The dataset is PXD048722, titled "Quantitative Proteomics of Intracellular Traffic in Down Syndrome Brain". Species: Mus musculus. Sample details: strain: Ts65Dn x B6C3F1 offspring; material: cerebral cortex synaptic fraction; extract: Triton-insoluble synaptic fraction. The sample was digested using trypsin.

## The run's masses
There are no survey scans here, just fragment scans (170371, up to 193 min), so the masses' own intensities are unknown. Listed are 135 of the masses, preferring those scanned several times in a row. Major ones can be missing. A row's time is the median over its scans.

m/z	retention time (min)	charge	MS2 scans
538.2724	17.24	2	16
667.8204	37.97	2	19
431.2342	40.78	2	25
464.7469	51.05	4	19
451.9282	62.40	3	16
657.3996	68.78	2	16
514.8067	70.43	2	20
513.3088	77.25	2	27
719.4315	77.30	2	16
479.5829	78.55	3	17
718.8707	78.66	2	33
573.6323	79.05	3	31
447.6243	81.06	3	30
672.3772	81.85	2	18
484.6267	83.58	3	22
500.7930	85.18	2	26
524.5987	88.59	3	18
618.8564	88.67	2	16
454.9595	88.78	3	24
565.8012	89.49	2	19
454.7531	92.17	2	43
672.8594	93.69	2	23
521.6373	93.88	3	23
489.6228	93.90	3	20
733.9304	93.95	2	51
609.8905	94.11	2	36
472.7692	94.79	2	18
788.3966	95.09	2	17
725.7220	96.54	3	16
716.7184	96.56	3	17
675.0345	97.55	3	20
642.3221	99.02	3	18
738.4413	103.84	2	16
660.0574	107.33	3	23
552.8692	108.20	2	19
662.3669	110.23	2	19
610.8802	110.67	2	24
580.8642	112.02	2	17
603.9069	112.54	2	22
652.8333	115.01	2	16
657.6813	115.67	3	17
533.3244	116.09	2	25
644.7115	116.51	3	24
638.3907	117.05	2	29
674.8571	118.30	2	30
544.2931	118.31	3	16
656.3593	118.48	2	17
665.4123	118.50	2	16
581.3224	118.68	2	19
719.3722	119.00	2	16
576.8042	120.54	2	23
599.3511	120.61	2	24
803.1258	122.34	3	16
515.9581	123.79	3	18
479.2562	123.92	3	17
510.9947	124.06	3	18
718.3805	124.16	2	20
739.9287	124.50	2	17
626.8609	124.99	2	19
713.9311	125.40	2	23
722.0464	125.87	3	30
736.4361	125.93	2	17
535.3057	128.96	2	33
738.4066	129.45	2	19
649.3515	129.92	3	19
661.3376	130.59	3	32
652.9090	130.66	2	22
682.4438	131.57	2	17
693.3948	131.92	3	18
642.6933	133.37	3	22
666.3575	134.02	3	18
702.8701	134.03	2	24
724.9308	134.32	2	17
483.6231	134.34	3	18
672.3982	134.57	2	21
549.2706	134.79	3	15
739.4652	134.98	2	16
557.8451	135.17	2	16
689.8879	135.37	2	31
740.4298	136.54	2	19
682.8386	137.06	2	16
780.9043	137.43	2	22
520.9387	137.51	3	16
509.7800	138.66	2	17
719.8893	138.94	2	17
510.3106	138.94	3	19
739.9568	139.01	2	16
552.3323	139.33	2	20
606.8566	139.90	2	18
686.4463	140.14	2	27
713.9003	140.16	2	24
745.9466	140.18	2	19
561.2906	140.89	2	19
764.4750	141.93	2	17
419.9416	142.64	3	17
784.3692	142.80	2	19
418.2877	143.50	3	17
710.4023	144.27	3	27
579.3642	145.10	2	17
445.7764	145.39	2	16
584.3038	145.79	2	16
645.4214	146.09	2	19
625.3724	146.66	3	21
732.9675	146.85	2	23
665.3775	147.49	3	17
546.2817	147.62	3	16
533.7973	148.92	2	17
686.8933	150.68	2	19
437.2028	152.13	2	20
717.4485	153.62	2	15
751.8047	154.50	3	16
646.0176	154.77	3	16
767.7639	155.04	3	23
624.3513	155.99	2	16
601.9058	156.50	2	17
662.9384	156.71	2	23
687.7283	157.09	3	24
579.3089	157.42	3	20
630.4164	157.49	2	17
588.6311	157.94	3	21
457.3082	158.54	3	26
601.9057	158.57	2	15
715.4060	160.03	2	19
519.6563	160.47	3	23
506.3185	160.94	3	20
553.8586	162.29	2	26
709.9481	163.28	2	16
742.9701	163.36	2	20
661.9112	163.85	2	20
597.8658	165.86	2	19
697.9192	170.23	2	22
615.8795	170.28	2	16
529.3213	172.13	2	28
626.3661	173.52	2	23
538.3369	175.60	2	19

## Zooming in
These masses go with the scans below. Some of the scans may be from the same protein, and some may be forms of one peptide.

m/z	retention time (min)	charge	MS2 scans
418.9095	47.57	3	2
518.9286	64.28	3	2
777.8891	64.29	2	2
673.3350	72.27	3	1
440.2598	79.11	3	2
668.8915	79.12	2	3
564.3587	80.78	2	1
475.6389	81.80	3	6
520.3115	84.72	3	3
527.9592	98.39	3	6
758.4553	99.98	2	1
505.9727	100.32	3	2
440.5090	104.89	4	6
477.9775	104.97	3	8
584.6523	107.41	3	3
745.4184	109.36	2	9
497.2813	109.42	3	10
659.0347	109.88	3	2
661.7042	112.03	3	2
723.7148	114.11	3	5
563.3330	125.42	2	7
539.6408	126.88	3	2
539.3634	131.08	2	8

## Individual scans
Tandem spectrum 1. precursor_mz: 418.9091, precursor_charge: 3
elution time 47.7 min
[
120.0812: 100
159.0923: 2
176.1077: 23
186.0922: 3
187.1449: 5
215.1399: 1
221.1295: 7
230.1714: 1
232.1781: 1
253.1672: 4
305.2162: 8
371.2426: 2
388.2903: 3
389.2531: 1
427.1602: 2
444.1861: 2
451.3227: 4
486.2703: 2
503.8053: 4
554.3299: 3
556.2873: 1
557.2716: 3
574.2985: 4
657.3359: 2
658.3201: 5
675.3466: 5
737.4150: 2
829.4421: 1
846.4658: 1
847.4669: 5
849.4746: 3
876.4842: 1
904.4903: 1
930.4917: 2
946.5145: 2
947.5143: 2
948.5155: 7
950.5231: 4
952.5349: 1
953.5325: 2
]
First choice: FTLRDGNK[+304.2071] (confidence 0.60)
What each peak is:
120.0812 immonium F
187.1449 TL-CO internal
215.1399 TL internal
221.1295 a2
305.2162 tag ion
371.2426 TLR internal
451.3227 y1
486.2703 TLRD internal
503.8053 y6 2+
554.3299 y7 2+
737.4150 y4
876.4842 y5-NH3

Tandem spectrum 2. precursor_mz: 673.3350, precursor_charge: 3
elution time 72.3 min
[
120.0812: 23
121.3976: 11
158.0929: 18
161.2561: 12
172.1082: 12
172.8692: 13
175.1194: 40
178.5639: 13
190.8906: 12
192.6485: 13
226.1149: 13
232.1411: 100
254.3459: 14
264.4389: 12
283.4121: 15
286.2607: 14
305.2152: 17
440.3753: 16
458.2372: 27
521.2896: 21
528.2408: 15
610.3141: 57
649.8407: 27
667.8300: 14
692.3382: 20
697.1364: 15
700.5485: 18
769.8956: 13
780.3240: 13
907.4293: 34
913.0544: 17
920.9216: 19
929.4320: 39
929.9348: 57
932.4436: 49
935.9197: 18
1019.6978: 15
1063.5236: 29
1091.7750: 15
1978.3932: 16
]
First choice: [+304.2071]-SEYDRGVNTFSPEGR (confidence 0.99)
What each peak is:
120.0812 immonium F
158.0929 y1-NH3
175.1194 y1
232.1411 y2
305.2152 tag ion
458.2372 y4
521.2896 b2
528.2408 y5-NH3
610.3141 y11 2+
667.8300 y12 2+
692.3382 y6
907.4293 y8
1063.5236 y10

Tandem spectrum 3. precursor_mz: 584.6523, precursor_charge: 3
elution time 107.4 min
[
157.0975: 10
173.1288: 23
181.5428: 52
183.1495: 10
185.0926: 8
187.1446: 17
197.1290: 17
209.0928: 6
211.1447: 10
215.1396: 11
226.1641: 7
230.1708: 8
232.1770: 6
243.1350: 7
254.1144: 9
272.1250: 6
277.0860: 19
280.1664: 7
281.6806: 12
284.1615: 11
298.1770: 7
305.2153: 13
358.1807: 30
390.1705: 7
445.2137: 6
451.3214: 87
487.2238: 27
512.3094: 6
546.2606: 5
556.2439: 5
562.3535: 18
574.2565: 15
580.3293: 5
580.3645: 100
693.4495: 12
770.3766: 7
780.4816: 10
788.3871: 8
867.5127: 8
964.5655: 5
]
First choice: ITSPLM[+15.9949]EPSSIEK[+304.2071] (confidence 0.99)
What each peak is:
157.0975 SP-CO internal
183.1495 PL-CO internal
185.0926 SP internal
187.1446 a2
197.1290 b2-H2O
211.1447 PL internal
215.1396 b2
226.1641 y1 2+
243.1350 IE internal
254.1144 PSS-H2O internal
272.1250 PSS internal
277.0860 M[+15.9949]E internal
280.1664 SPL-H2O internal
281.6806 y2-H2O 2+
284.1615 b3-H2O
298.1770 SPL internal
305.2153 tag ion
358.1807 PLM[+15.9949] internal
390.1705 LM[+15.9949]E internal
445.2137 SPLM[+15.9949] internal
451.3214 y1
487.2238 PLM[+15.9949]E internal
512.3094 b5
562.3535 y2-H2O
580.3645 y2
693.4495 y3
770.3766 b7-H2O
780.4816 y4
788.3871 b7
867.5127 y5
964.5655 y6

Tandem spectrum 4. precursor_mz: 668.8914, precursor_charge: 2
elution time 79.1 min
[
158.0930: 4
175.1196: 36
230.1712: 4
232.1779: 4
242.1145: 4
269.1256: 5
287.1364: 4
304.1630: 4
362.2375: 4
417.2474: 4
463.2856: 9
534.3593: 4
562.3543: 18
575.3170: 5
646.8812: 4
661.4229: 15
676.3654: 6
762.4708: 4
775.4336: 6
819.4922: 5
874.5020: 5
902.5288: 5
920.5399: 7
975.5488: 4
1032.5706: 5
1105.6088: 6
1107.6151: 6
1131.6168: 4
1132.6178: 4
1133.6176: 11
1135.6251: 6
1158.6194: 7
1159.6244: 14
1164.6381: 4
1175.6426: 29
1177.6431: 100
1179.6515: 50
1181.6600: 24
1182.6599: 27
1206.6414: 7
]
First choice: [+304.2071]-GTVVTGTLER (confidence 0.99)
What each peak is:
158.0930 y1-NH3
175.1196 y1
287.1364 y2-NH3
304.1630 y2
362.2375 b1
417.2474 y3
463.2856 b2
534.3593 a3
562.3543 b3
575.3170 y5
661.4229 b4
676.3654 y6
762.4708 b5
775.4336 y7
819.4922 b6
874.5020 y8
902.5288 b7-H2O
920.5399 b7
975.5488 y9

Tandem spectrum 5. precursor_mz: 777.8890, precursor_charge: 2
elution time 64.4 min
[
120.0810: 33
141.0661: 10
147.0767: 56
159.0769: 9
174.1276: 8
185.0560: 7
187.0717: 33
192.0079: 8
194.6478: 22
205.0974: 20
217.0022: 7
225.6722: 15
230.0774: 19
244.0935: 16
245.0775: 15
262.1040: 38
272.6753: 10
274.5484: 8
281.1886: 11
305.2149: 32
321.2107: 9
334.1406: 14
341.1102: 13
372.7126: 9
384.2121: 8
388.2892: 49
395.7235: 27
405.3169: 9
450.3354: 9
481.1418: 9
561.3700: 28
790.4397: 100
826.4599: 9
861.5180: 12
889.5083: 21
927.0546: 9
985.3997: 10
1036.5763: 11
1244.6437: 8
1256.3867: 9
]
First choice: K[+304.2071]QNDVFGEADQ (confidence 0.90)
What each peak is:
120.0810 immonium F
147.0767 y1
159.0769 GE-CO internal
187.0717 GE internal
205.0974 FG internal
230.0774 ND internal
244.0935 y2-H2O
245.0775 y2-NH3
262.1040 y2
305.2149 tag ion
334.1406 FGE internal
405.3169 a1
561.3700 b2
790.4397 b4
861.5180 a5
889.5083 b5
1036.5763 b6

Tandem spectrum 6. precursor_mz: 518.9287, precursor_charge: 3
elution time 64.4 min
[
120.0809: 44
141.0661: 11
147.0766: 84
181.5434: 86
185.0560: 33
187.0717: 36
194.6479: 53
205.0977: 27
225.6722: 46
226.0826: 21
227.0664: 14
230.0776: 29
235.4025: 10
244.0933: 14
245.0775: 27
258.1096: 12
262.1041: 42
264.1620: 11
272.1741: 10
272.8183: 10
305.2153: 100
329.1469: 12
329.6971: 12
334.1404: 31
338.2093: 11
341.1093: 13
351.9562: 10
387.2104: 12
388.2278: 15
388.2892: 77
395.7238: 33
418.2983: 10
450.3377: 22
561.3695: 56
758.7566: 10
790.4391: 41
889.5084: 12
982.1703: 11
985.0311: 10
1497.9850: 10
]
Same neutral mass as scan 5, in a different charge state and at about the same time. Recurring here: scan 5's b2, b4, b5, y1 and y2.
First choice: K[+304.2071]QNDVFGEADQ (confidence 0.95)
What each peak is:
120.0809 immonium F
147.0766 y1
244.0933 y2-H2O
245.0775 y2-NH3
258.1096 GEA internal
262.1041 y2
305.2153 tag ion
329.1469 NDV internal
329.6971 b3-NH3 2+
334.1404 FGE internal
338.2093 b3 2+
387.2104 b4-NH3 2+
395.7238 b4 2+
561.3695 b2
790.4391 b4
889.5084 b5

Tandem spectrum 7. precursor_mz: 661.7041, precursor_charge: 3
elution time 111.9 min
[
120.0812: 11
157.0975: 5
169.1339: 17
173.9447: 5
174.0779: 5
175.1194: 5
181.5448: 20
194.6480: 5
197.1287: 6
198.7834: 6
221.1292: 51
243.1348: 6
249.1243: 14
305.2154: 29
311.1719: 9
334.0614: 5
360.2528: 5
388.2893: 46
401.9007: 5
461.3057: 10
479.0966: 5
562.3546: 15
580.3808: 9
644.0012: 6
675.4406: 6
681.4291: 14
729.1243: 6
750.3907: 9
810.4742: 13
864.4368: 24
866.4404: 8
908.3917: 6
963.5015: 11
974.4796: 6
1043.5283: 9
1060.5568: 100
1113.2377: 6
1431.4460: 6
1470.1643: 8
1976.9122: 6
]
First choice: TFK[+304.2071]ELPVNAQNYVR (confidence 0.99)
What each peak is:
120.0812 immonium F
169.1339 PV-CO internal
175.1194 y1
197.1287 PV internal
221.1292 a2
243.1348 EL internal
249.1243 b2
305.2154 tag ion
311.1719 PVN internal
562.3546 K[+304.2071]E internal
580.3808 FK[+304.2071] internal
675.4406 K[+304.2071]EL internal
681.4291 b3
750.3907 y6
810.4742 b4
864.4368 y7
963.5015 y8
1043.5283 y9-NH3
1060.5568 y9

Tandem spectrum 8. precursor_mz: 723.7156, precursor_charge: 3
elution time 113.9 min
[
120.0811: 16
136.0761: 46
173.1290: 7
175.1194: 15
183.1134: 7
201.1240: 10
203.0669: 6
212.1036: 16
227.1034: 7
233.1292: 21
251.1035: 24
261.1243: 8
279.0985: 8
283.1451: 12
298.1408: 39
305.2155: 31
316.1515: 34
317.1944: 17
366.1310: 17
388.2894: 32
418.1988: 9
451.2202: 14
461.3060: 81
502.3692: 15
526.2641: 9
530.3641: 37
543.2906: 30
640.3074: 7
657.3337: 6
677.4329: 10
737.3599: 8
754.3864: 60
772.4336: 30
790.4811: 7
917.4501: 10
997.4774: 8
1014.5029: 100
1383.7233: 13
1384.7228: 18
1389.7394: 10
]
First choice: LSDYFPK[+304.2071]PYPNPEAAR (confidence 0.99)
What each peak is:
120.0811 immonium F
136.0761 immonium Y
173.1290 a2
175.1194 y1
183.1134 b2-H2O
201.1240 b2
203.0669 SD internal
212.1036 PN internal
227.1034 PE internal
233.1292 PY-CO internal
251.1035 DY-CO internal
261.1243 PY internal
279.0985 DY internal
298.1408 b3-H2O
305.2155 tag ion
316.1515 b3
317.1944 y3
366.1310 SDY internal
502.3692 PK[+304.2071]-CO internal
526.2641 y5-NH3
530.3641 PK[+304.2071] internal
543.2906 y5
640.3074 y6-NH3
657.3337 y6
677.4329 FPK[+304.2071] internal
737.3599 y7-NH3
754.3864 y7
772.4336 y11 2+
790.4811 PK[+304.2071]PY internal
917.4501 y8
997.4774 y9-NH3
1014.5029 y9

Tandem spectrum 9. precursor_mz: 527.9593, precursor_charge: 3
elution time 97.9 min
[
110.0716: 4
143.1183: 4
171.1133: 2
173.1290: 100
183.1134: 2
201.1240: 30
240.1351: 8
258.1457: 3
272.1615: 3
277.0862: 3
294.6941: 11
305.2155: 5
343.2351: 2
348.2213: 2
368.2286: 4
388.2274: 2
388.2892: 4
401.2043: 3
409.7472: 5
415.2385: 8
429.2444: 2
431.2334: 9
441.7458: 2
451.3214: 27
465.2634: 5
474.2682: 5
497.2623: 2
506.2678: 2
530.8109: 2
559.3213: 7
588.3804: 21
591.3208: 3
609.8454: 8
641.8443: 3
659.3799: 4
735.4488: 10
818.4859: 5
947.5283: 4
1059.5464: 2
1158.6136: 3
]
First choice: TVVTGIEM[+15.9949]FHK[+304.2071] (confidence 0.99)
What each peak is:
110.0716 immonium H
143.1183 GI-CO internal
171.1133 GI internal
173.1290 a2
183.1134 b2-H2O
201.1240 b2
240.1351 VTG-H2O internal
258.1457 VTG internal
272.1615 TGI internal
277.0862 EM[+15.9949] internal
294.6941 y2 2+
305.2155 tag ion
368.2286 y3 2+
401.2043 TGIE internal
409.7472 y4-CH4SO 2+
441.7458 y4 2+
451.3214 y1
474.2682 y5-CH4SO 2+
497.2623 y5-H2O 2+
506.2678 y5 2+
559.3213 y7-CH4SO 2+
588.3804 y2
591.3208 y7 2+
609.8454 y8-CH4SO 2+
641.8443 y8 2+
735.4488 y3
818.4859 y4-CH4SO
947.5283 y5-CH4SO

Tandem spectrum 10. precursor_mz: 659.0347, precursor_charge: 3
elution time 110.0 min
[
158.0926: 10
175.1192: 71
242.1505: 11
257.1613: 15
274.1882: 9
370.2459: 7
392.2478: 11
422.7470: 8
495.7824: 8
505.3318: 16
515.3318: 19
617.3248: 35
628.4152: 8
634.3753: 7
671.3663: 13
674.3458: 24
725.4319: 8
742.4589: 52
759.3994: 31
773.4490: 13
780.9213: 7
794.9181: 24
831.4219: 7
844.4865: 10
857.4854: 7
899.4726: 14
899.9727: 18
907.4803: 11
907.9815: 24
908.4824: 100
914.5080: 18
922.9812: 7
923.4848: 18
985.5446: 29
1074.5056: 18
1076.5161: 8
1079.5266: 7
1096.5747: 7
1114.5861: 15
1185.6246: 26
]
First choice: [+304.2071]-SLERAEAGDNLGALVR (confidence 0.99)
What each peak is:
158.0926 y1-NH3
175.1192 y1
242.1505 LGA internal
257.1613 y2-NH3
274.1882 y2
370.2459 y3-NH3
392.2478 b1
422.7470 b5-NH3 2+
495.7824 b6 2+
505.3318 b2
515.3318 y5
617.3248 b9 2+
628.4152 y6
634.3753 b3
671.3663 y13 2+
674.3458 b10 2+
725.4319 y7-NH3
742.4589 y7
759.3994 b12 2+
773.4490 b4-NH3
794.9181 b13 2+
844.4865 b5-NH3
857.4854 y8
914.5080 y9
985.5446 y10
1096.5747 y11-H2O
1114.5861 y11
1185.6246 y12

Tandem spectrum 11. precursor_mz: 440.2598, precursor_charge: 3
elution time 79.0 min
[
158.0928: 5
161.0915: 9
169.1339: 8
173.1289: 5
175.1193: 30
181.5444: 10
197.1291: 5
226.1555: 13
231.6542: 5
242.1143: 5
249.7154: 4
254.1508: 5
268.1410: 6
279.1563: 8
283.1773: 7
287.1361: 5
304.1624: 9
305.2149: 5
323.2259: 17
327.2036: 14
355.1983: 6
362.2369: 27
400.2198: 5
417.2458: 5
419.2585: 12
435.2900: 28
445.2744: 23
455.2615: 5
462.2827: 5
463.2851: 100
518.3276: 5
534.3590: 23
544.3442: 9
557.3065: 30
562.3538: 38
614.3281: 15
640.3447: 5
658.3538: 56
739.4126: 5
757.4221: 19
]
Compared with scan 4, this peptide measures about 18.01 Da lighter. Shared peaks include that scan's b1, b2, b3, y1, y2 and y3. Moved by the same mass: that scan's y5 to 557.3065, y6 to 658.3538, y7 to 757.4221.
First choice: [+304.2071]-GTVVTGT[-18.0106]LER (confidence 0.80); else [+304.2071]-GTVVT[-18.0106]GTLER (confidence 0.05)
The peaks do not settle the modification site.
What each peak is (first sequence):
158.0928 y1-NH3
169.1339 T[-18.0106]L-CO internal
175.1193 y1
197.1291 T[-18.0106]L internal
242.1143 TGT[-18.0106] internal
254.1508 GT[-18.0106]L internal
279.1563 y5 2+
287.1361 y2-NH3
304.1624 y2
305.2149 tag ion
355.1983 TGT[-18.0106]L internal
362.2369 b1
400.2198 y3-NH3
417.2458 y3
435.2900 a2
445.2744 b2-H2O
463.2851 b2
534.3590 a3
544.3442 b3-H2O
557.3065 y5
562.3538 b3
640.3447 y6-H2O
658.3538 y6
739.4126 y7-H2O
757.4221 y7

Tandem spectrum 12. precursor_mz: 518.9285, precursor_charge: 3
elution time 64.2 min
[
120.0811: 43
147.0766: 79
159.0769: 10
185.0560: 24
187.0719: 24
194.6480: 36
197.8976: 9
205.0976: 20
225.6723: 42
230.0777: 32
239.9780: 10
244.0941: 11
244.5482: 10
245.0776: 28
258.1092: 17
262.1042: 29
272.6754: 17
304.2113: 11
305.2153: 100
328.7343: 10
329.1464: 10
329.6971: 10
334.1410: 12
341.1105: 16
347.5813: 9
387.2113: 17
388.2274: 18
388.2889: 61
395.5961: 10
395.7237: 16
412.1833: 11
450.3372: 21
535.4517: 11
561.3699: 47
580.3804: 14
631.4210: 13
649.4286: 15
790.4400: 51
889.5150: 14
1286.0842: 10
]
Same neutral mass as scan 5, at another charge and at about the same time. The peaks in common include scan 5's b2, b4, b5, y1 and y2.
First choice: K[+304.2071]QNDVFGEADQ (confidence 0.85)
What each peak is:
120.0811 immonium F
147.0766 y1
244.0941 y2-H2O
245.0776 y2-NH3
258.1092 GEA internal
262.1042 y2
272.6754 b2-NH3 2+
305.2153 tag ion
329.1464 NDV internal
329.6971 b3-NH3 2+
334.1410 FGE internal
387.2113 b4-NH3 2+
395.7237 b4 2+
561.3699 b2
790.4400 b4
889.5150 b5

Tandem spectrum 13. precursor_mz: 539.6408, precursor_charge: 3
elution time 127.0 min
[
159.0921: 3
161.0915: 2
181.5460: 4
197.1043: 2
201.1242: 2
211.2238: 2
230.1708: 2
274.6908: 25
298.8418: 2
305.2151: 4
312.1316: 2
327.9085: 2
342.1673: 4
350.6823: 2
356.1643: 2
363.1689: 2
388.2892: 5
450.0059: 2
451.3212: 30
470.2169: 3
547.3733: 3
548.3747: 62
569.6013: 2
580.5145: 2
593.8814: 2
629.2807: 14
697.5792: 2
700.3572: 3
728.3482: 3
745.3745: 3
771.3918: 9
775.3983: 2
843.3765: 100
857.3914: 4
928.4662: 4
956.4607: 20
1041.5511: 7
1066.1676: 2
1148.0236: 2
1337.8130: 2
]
First choice: GRDWNVDLIPK[+304.2071] (confidence 0.99)
What each peak is:
159.0921 immonium W
197.1043 b2-NH3
274.6908 y2 2+
305.2151 tag ion
312.1316 b3-NH3
356.1643 b6-NH3 2+
451.3212 y1
470.2169 b8-NH3 2+
548.3747 y2
629.2807 b5
700.3572 a6
728.3482 b6
843.3765 b7
928.4662 a8
956.4607 b8

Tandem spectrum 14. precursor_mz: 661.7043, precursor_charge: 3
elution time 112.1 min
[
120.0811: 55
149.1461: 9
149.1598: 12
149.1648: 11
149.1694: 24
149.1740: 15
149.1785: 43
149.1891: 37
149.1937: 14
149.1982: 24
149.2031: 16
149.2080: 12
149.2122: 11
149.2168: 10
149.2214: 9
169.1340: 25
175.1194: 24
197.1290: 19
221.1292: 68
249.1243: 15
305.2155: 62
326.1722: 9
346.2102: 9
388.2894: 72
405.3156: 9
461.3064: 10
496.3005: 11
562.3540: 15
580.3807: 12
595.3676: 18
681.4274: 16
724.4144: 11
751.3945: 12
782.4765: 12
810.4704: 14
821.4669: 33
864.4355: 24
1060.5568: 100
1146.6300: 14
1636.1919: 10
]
The same precursor as scan 7 and at about the same time. The peaks in common include scan 7's b2, b3, b4, y1, y7 and y9.
First choice: TFK[+304.2071]ELPVNAQNYVR (confidence 0.80)
What each peak is:
120.0811 immonium F
175.1194 y1
221.1292 a2
249.1243 b2
305.2155 tag ion
681.4274 b3
782.4765 a4
810.4704 b4
864.4355 y7
1060.5568 y9

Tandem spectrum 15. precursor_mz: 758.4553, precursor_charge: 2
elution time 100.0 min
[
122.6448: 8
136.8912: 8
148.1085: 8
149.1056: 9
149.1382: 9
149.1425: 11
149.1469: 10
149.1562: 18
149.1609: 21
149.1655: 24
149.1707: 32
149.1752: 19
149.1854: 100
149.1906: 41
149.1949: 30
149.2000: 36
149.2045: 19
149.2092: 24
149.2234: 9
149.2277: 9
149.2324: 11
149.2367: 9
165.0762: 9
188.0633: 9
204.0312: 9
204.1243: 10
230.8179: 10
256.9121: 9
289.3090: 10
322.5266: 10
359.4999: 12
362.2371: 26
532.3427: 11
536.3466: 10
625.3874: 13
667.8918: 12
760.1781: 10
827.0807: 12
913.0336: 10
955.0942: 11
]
First choice: [+304.2071]-GIGPVYSSK[+304.2071] (confidence 0.90)
What each peak is:
362.2371 b1
532.3427 b3
625.3874 y3

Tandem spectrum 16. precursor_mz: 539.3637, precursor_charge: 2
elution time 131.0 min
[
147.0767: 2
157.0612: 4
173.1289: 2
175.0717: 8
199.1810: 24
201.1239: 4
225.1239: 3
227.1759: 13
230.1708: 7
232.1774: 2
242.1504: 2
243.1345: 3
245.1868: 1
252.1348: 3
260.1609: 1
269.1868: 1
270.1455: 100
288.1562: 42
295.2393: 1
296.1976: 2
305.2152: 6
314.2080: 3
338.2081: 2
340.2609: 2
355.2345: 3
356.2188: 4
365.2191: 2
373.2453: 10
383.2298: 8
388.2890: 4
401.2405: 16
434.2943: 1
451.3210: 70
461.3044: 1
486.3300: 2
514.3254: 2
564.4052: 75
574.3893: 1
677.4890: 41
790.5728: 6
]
First choice: SSLIILK[+304.2071] (confidence 0.98)
What each peak is:
147.0767 a2
157.0612 b2-H2O
173.1289 SL-CO internal
175.0717 b2
199.1810 LI-CO internal
201.1239 SL internal
227.1759 LI internal
260.1609 a3
270.1455 b3-H2O
288.1562 b3
296.1976 SLI-H2O internal
305.2152 tag ion
314.2080 SLI internal
340.2609 LII internal
373.2453 a4
383.2298 b4-H2O
401.2405 b4
434.2943 y1-NH3
451.3210 y1
486.3300 a5
514.3254 b5
564.4052 y2
677.4890 y3
790.5728 y4

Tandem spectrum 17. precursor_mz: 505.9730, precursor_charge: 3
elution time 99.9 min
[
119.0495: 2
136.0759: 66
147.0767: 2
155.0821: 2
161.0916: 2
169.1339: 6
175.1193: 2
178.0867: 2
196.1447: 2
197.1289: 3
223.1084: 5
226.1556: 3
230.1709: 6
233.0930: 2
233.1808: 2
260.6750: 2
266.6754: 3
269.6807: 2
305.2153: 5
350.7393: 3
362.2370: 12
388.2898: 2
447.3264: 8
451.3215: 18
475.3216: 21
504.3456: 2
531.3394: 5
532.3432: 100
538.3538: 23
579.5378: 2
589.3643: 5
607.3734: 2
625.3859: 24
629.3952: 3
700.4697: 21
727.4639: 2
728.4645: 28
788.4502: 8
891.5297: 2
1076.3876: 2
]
Same neutral mass as scan 15, at another charge and at about the same time. Shared peaks include that scan's b1, b3 and y3.
First choice: [+304.2071]-GIGPVYSSK[+304.2071] (confidence 0.99)
What each peak is:
136.0759 immonium Y
155.0821 GP internal
169.1339 PV-CO internal
197.1289 PV internal
260.6750 y2-H2O 2+
269.6807 y2 2+
305.2153 tag ion
362.2370 b1
447.3264 a2
451.3215 y1
475.3216 b2
504.3456 a3
532.3432 b3
538.3538 y2
607.3734 y3-H2O
625.3859 y3
629.3952 b4
700.4697 a5
728.4645 b5
788.4502 y4
891.5297 b6

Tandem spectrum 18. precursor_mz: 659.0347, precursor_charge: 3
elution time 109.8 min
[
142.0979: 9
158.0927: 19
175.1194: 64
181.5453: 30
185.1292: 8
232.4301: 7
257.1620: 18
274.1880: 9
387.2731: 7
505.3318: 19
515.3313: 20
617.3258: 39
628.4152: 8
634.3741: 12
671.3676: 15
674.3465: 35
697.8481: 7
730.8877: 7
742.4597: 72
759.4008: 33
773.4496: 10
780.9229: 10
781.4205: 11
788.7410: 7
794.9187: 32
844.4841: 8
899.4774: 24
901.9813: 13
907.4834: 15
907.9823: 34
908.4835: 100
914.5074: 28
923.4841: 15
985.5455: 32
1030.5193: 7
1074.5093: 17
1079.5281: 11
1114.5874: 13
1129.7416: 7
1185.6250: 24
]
Same precursor as scan 10 and at about the same time. Shared peaks include that scan's y5, y6, y7, y9, y10, y11, y12 and y13 2+.
First choice: [+304.2071]-SLERAEAGDNLGALVR (confidence 0.99)
What each peak is:
158.0927 y1-NH3
175.1194 y1
185.1292 AL internal
257.1620 y2-NH3
274.1880 y2
387.2731 y3
505.3318 b2
515.3313 y5
617.3258 b9 2+
628.4152 y6
634.3741 b3
671.3676 y13 2+
674.3465 b10 2+
730.8877 b11 2+
742.4597 y7
759.4008 b12 2+
773.4496 b4-NH3
794.9187 b13 2+
844.4841 b5-NH3
914.5074 y9
985.5455 y10
1114.5874 y11
1185.6250 y12

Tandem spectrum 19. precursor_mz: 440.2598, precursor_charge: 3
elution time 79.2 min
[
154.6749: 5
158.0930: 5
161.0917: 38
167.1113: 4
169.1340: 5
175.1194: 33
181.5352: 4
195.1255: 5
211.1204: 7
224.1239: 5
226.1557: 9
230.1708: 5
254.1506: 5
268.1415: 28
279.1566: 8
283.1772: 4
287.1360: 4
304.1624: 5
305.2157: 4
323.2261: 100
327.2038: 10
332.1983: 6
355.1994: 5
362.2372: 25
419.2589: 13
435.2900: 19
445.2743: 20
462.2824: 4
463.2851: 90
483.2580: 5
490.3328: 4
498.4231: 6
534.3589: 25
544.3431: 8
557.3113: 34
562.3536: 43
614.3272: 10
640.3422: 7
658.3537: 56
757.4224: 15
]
Compared with scan 4, the neutral mass is about 18.01 Da lighter. Recurring here: that scan's b1, b2, b3, y1 and y2. Moved by the same mass: that scan's y5 to 557.3113, y6 to 658.3537, y7 to 757.4224.
First choice: [+304.2071]-GTVVTGT[-18.0106]LER (confidence 0.80); else [+304.2071]-GTVVTGTLE[-18.0106]R (confidence 0.05)
The peaks do not settle the modification site.
What each peak is (first sequence):
158.0930 y1-NH3
175.1194 y1
254.1506 GT[-18.0106]L internal
279.1566 y5 2+
287.1360 y2-NH3
304.1624 y2
305.2157 tag ion
355.1994 TGT[-18.0106]L internal
362.2372 b1
435.2900 a2
445.2743 b2-H2O
463.2851 b2
483.2580 y4-NH3
534.3589 a3
544.3431 b3-H2O
557.3113 y5
562.3536 b3
640.3422 y6-H2O
658.3537 y6
757.4224 y7

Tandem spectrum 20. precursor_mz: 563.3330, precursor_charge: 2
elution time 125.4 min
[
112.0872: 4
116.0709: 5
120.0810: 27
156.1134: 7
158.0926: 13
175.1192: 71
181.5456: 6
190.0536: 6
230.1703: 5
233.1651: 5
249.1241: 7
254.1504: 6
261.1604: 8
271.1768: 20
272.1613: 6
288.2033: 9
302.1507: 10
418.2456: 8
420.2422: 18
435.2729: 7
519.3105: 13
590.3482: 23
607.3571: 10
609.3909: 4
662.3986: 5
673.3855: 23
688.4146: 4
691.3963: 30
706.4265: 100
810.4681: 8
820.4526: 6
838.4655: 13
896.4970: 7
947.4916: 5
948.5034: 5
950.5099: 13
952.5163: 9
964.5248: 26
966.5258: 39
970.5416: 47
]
First choice: [+304.2071]-DVATFLR (confidence 0.99)
What each peak is:
112.0872 immonium R-NH3
120.0810 immonium F
158.0926 y1-NH3
175.1192 y1
233.1651 FL-CO internal
249.1241 TF internal
254.1504 VAT-H2O internal
261.1604 FL internal
271.1768 y2-NH3
272.1613 VAT internal
288.2033 y2
418.2456 y3-NH3
420.2422 b1
435.2729 y3
519.3105 b2
590.3482 b3
607.3571 y5
673.3855 b4-H2O
688.4146 y6-H2O
691.3963 b4
706.4265 y6
810.4681 a5
820.4526 b5-H2O
838.4655 b5

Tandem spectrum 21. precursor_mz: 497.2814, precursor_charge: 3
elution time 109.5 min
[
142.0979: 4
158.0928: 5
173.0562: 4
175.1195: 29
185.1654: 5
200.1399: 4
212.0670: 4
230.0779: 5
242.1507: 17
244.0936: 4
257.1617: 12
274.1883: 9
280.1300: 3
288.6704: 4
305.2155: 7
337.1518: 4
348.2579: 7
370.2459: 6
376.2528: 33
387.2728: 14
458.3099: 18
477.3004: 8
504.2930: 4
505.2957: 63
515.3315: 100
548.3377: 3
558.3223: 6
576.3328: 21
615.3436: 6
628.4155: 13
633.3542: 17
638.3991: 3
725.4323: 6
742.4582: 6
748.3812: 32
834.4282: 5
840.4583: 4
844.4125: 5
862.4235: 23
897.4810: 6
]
Compared with scan 10, the neutral mass is about 485.26 Da lighter. Recurring here: scan 10's y1, y2, y5, y6 and y7.
First choice: [+304.2071]-AEAGDNLGALVR (confidence 0.99)
What each peak is:
158.0928 y1-NH3
173.0562 GD internal
175.1195 y1
230.0779 DN internal
242.1507 LGA internal
244.0936 AGD internal
257.1617 y2-NH3
274.1883 y2
305.2155 tag ion
348.2579 a1
370.2459 y3-NH3
376.2528 b1
387.2728 y3
458.3099 y4
477.3004 a2
505.2957 b2
515.3315 y5
548.3377 a3
558.3223 b3-H2O
576.3328 b3
615.3436 b4-H2O
628.4155 y6
633.3542 b4
725.4323 y7-NH3
742.4582 y7
748.3812 b5
834.4282 a6
840.4583 y8-NH3
844.4125 b6-H2O
862.4235 b6
897.4810 y9-NH3

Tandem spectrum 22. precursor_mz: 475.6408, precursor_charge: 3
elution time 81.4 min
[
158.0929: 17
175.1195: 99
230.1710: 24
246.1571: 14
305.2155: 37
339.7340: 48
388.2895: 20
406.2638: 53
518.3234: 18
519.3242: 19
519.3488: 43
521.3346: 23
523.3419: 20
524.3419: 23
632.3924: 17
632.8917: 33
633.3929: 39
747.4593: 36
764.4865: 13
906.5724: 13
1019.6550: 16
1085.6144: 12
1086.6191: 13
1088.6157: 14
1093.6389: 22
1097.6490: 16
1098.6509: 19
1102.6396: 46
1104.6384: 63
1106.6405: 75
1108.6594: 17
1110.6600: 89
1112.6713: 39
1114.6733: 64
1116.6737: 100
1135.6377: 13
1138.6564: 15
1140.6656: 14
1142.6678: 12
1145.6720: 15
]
First choice: [+304.2071]-TLIDK[+304.2071]AR (confidence 0.99)
What each peak is:
158.0929 y1-NH3
175.1195 y1
246.1571 y2
305.2155 tag ion
339.7340 y3 2+
406.2638 b1
519.3488 b2
747.4593 b4
906.5724 y5
1019.6550 y6

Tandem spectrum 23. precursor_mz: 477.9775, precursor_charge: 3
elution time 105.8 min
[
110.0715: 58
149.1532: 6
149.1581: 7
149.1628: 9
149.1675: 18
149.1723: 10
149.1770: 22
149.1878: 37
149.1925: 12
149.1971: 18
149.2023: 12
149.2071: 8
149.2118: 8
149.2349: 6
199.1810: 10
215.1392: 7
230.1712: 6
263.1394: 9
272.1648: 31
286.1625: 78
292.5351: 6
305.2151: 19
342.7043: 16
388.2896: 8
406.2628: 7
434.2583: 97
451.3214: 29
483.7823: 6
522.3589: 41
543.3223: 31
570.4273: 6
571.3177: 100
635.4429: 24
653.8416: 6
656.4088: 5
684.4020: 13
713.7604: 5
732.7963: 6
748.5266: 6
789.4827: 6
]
First choice: [+304.2071]-EHLLLAK[+304.2071] (confidence 0.99)
What each peak is:
110.0715 immonium H
286.1625 b2 2+
305.2151 tag ion
342.7043 b3 2+
406.2628 a1
434.2583 b1
451.3214 y1
522.3589 y2
543.3223 a2
571.3177 b2
635.4429 y3
656.4088 a3
684.4020 b3
748.5266 y4

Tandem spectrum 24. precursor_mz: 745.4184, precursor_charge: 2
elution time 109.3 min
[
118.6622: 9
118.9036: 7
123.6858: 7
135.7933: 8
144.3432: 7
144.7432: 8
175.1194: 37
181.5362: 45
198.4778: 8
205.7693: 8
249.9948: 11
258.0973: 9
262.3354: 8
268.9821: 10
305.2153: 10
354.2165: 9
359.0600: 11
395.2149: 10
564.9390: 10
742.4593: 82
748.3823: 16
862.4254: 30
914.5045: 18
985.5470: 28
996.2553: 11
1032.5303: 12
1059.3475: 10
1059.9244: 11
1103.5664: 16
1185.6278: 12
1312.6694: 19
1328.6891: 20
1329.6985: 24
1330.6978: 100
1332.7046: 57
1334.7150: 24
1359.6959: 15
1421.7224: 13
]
The same neutral mass as scan 21, in a different charge state and at about the same time. The peaks in common include that scan's b5, b6, y1 and y7.
First choice: [+304.2071]-AEAGDNLGALVR (confidence 0.99)
What each peak is:
175.1194 y1
305.2153 tag ion
742.4593 y7
748.3823 b5
862.4254 b6
914.5045 y9
985.5470 y10
1032.5303 b8
1103.5664 b9

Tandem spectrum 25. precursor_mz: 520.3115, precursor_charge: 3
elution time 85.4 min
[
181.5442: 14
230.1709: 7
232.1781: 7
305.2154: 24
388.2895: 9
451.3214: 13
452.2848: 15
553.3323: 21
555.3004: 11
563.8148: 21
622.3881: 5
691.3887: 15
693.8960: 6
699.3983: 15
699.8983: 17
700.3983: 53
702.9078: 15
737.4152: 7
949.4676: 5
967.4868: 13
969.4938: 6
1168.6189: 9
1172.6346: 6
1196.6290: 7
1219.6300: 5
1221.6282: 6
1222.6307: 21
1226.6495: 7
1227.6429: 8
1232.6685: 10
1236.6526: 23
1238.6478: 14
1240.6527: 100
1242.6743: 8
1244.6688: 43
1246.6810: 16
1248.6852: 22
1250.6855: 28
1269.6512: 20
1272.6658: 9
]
First choice: [+304.2071]-FTLRDGNK[+304.2071] (confidence 0.90)
What each peak is:
305.2154 tag ion
451.3214 y1
452.2848 b1
553.3323 b2
622.3881 y3
737.4152 y4

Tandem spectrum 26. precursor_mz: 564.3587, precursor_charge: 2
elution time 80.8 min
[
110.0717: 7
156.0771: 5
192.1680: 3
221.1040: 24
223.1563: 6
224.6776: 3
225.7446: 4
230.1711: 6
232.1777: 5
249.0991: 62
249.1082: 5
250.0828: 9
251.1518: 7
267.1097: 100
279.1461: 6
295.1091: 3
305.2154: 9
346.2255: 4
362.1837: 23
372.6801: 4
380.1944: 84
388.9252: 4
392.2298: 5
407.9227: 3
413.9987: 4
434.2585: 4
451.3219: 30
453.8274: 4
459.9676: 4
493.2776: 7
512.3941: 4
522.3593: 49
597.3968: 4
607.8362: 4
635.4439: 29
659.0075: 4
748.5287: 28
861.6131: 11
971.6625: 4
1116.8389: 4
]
Compared with scan 23, the neutral mass is about 304.21 Da lighter. The peaks in common include scan 23's y1, y2, y3 and y4. Shifted by that mass: scan 23's b2 to 267.1097, b3 to 380.1944.
First choice: EHLLLAK[+304.2071] (confidence 0.99)
What each peak is:
110.0717 immonium H
223.1563 HL-CO internal
249.0991 b2-H2O
251.1518 HL internal
267.1097 b2
305.2154 tag ion
362.1837 b3-H2O
380.1944 b3
451.3219 y1
493.2776 b4
522.3593 y2
635.4439 y3
748.5287 y4
861.6131 y5

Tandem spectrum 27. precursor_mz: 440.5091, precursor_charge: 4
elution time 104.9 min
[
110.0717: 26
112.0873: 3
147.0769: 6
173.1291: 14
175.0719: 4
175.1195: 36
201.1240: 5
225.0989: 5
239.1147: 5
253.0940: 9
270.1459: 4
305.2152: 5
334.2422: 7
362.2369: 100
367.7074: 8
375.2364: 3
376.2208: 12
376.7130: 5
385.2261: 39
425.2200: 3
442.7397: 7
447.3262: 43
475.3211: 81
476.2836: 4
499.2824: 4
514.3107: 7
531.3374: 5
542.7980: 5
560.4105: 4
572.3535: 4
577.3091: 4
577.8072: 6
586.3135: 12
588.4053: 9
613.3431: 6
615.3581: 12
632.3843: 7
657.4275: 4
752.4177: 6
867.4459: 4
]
First choice: [+304.2071]-GLLSSLDHTSIRR (confidence 0.99)
What each peak is:
110.0717 immonium H
112.0873 immonium R-NH3
147.0769 SS-CO internal
173.1291 LS-CO internal
175.0719 SS internal
175.1195 y1
201.1240 LS internal
225.0989 DH-CO internal
239.1147 HT internal
253.0940 DH internal
305.2152 tag ion
334.2422 a1
362.2369 b1
376.2208 y6-H2O 2+
376.7130 y6-NH3 2+
385.2261 y6 2+
442.7397 y7 2+
447.3262 a2
475.3211 b2
499.2824 y8 2+
514.3107 y4-NH3
531.3374 y4
542.7980 y9 2+
560.4105 a3
577.3091 y10-H2O 2+
586.3135 y10 2+
588.4053 b3
615.3581 y5-NH3
632.3843 y5
657.4275 b4-H2O
752.4177 y6-NH3
867.4459 y7-NH3

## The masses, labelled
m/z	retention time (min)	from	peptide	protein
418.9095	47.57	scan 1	FTLRDGNK[+304.2071] (uncertain)	Tufm, if the peptide is right
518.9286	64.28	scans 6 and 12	K[+304.2071]QNDVFGEADQ	Gdi1
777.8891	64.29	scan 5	K[+304.2071]QNDVFGEADQ	Gdi1
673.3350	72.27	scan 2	[+304.2071]-SEYDRGVNTFSPEGR	Psma5
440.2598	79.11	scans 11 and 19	[+304.2071]-GTVVTGT[-18.0106]LER (site uncertain)	Tufm
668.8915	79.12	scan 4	[+304.2071]-GTVVTGTLER	Tufm
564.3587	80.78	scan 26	EHLLLAK[+304.2071]	Tufm
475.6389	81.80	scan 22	[+304.2071]-TLIDK[+304.2071]AR	Psma5
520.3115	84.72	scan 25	[+304.2071]-FTLRDGNK[+304.2071]	Tufm
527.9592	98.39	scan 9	TVVTGIEM[+15.9949]FHK[+304.2071]	Tufm
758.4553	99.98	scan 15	[+304.2071]-GIGPVYSSK[+304.2071]	Adss2
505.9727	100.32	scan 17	[+304.2071]-GIGPVYSSK[+304.2071]	Adss2
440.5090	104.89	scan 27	[+304.2071]-GLLSSLDHTSIRR	Cyc1
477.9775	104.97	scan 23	[+304.2071]-EHLLLAK[+304.2071]	Tufm
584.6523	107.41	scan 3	ITSPLM[+15.9949]EPSSIEK[+304.2071]	Psma5
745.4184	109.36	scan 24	[+304.2071]-AEAGDNLGALVR	Tufm
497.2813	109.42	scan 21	[+304.2071]-AEAGDNLGALVR	Tufm
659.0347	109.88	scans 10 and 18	[+304.2071]-SLERAEAGDNLGALVR	Tufm
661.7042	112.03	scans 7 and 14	TFK[+304.2071]ELPVNAQNYVR	Adss2
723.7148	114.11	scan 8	LSDYFPK[+304.2071]PYPNPEAAR	Cyc1
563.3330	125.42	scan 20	[+304.2071]-DVATFLR	Cyc1 (or a close relative)
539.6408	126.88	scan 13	GRDWNVDLIPK[+304.2071]	Gdi1 (or a close relative)
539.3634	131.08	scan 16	SSLIILK[+304.2071]	Psma5

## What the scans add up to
- Scans 2, 3, 16 and 22: 4 peptides of Proteasome subunit alpha type-5 (Psma5, Q9Z2U1). These scans cover residues 6-20, 54-66, 87-93 and 197-203 of its 241 residues.
- Scans 4, 9, 10, 11, 18, 19, 21, 23, 24, 25 and 26: 6 peptides of Elongation factor Tu, mitochondrial (Tufm, Q8BFR5). These scans cover residues 163-169, 272-281, 301-327 and 422-429 of its 452 residues. Scan 1 may belong here too.
- Scans 5, 6, 12 and 13: 2 peptides of Rab GDP dissociation inhibitor alpha (Gdi1, P50396). These scans cover residues 69-79 and 437-447 of its 447 residues. 1 of the peptides could also come from a close relative.
- Scans 7, 15 and 17: 2 peptides of Adenylosuccinate synthetase isozyme 2 (Adss2, P46664). These scans cover residues 165-173 and 417-430 of its 456 residues. Scan 14 may belong here too.
- Scans 8, 20 and 27: 3 peptides of Cytochrome c1, heme protein, mitochondrial (Cyc1, Q9D0M3). These scans cover residues 100-112, 171-186 and 269-275 of its 325 residues. 1 of the peptides could also come from a close relative.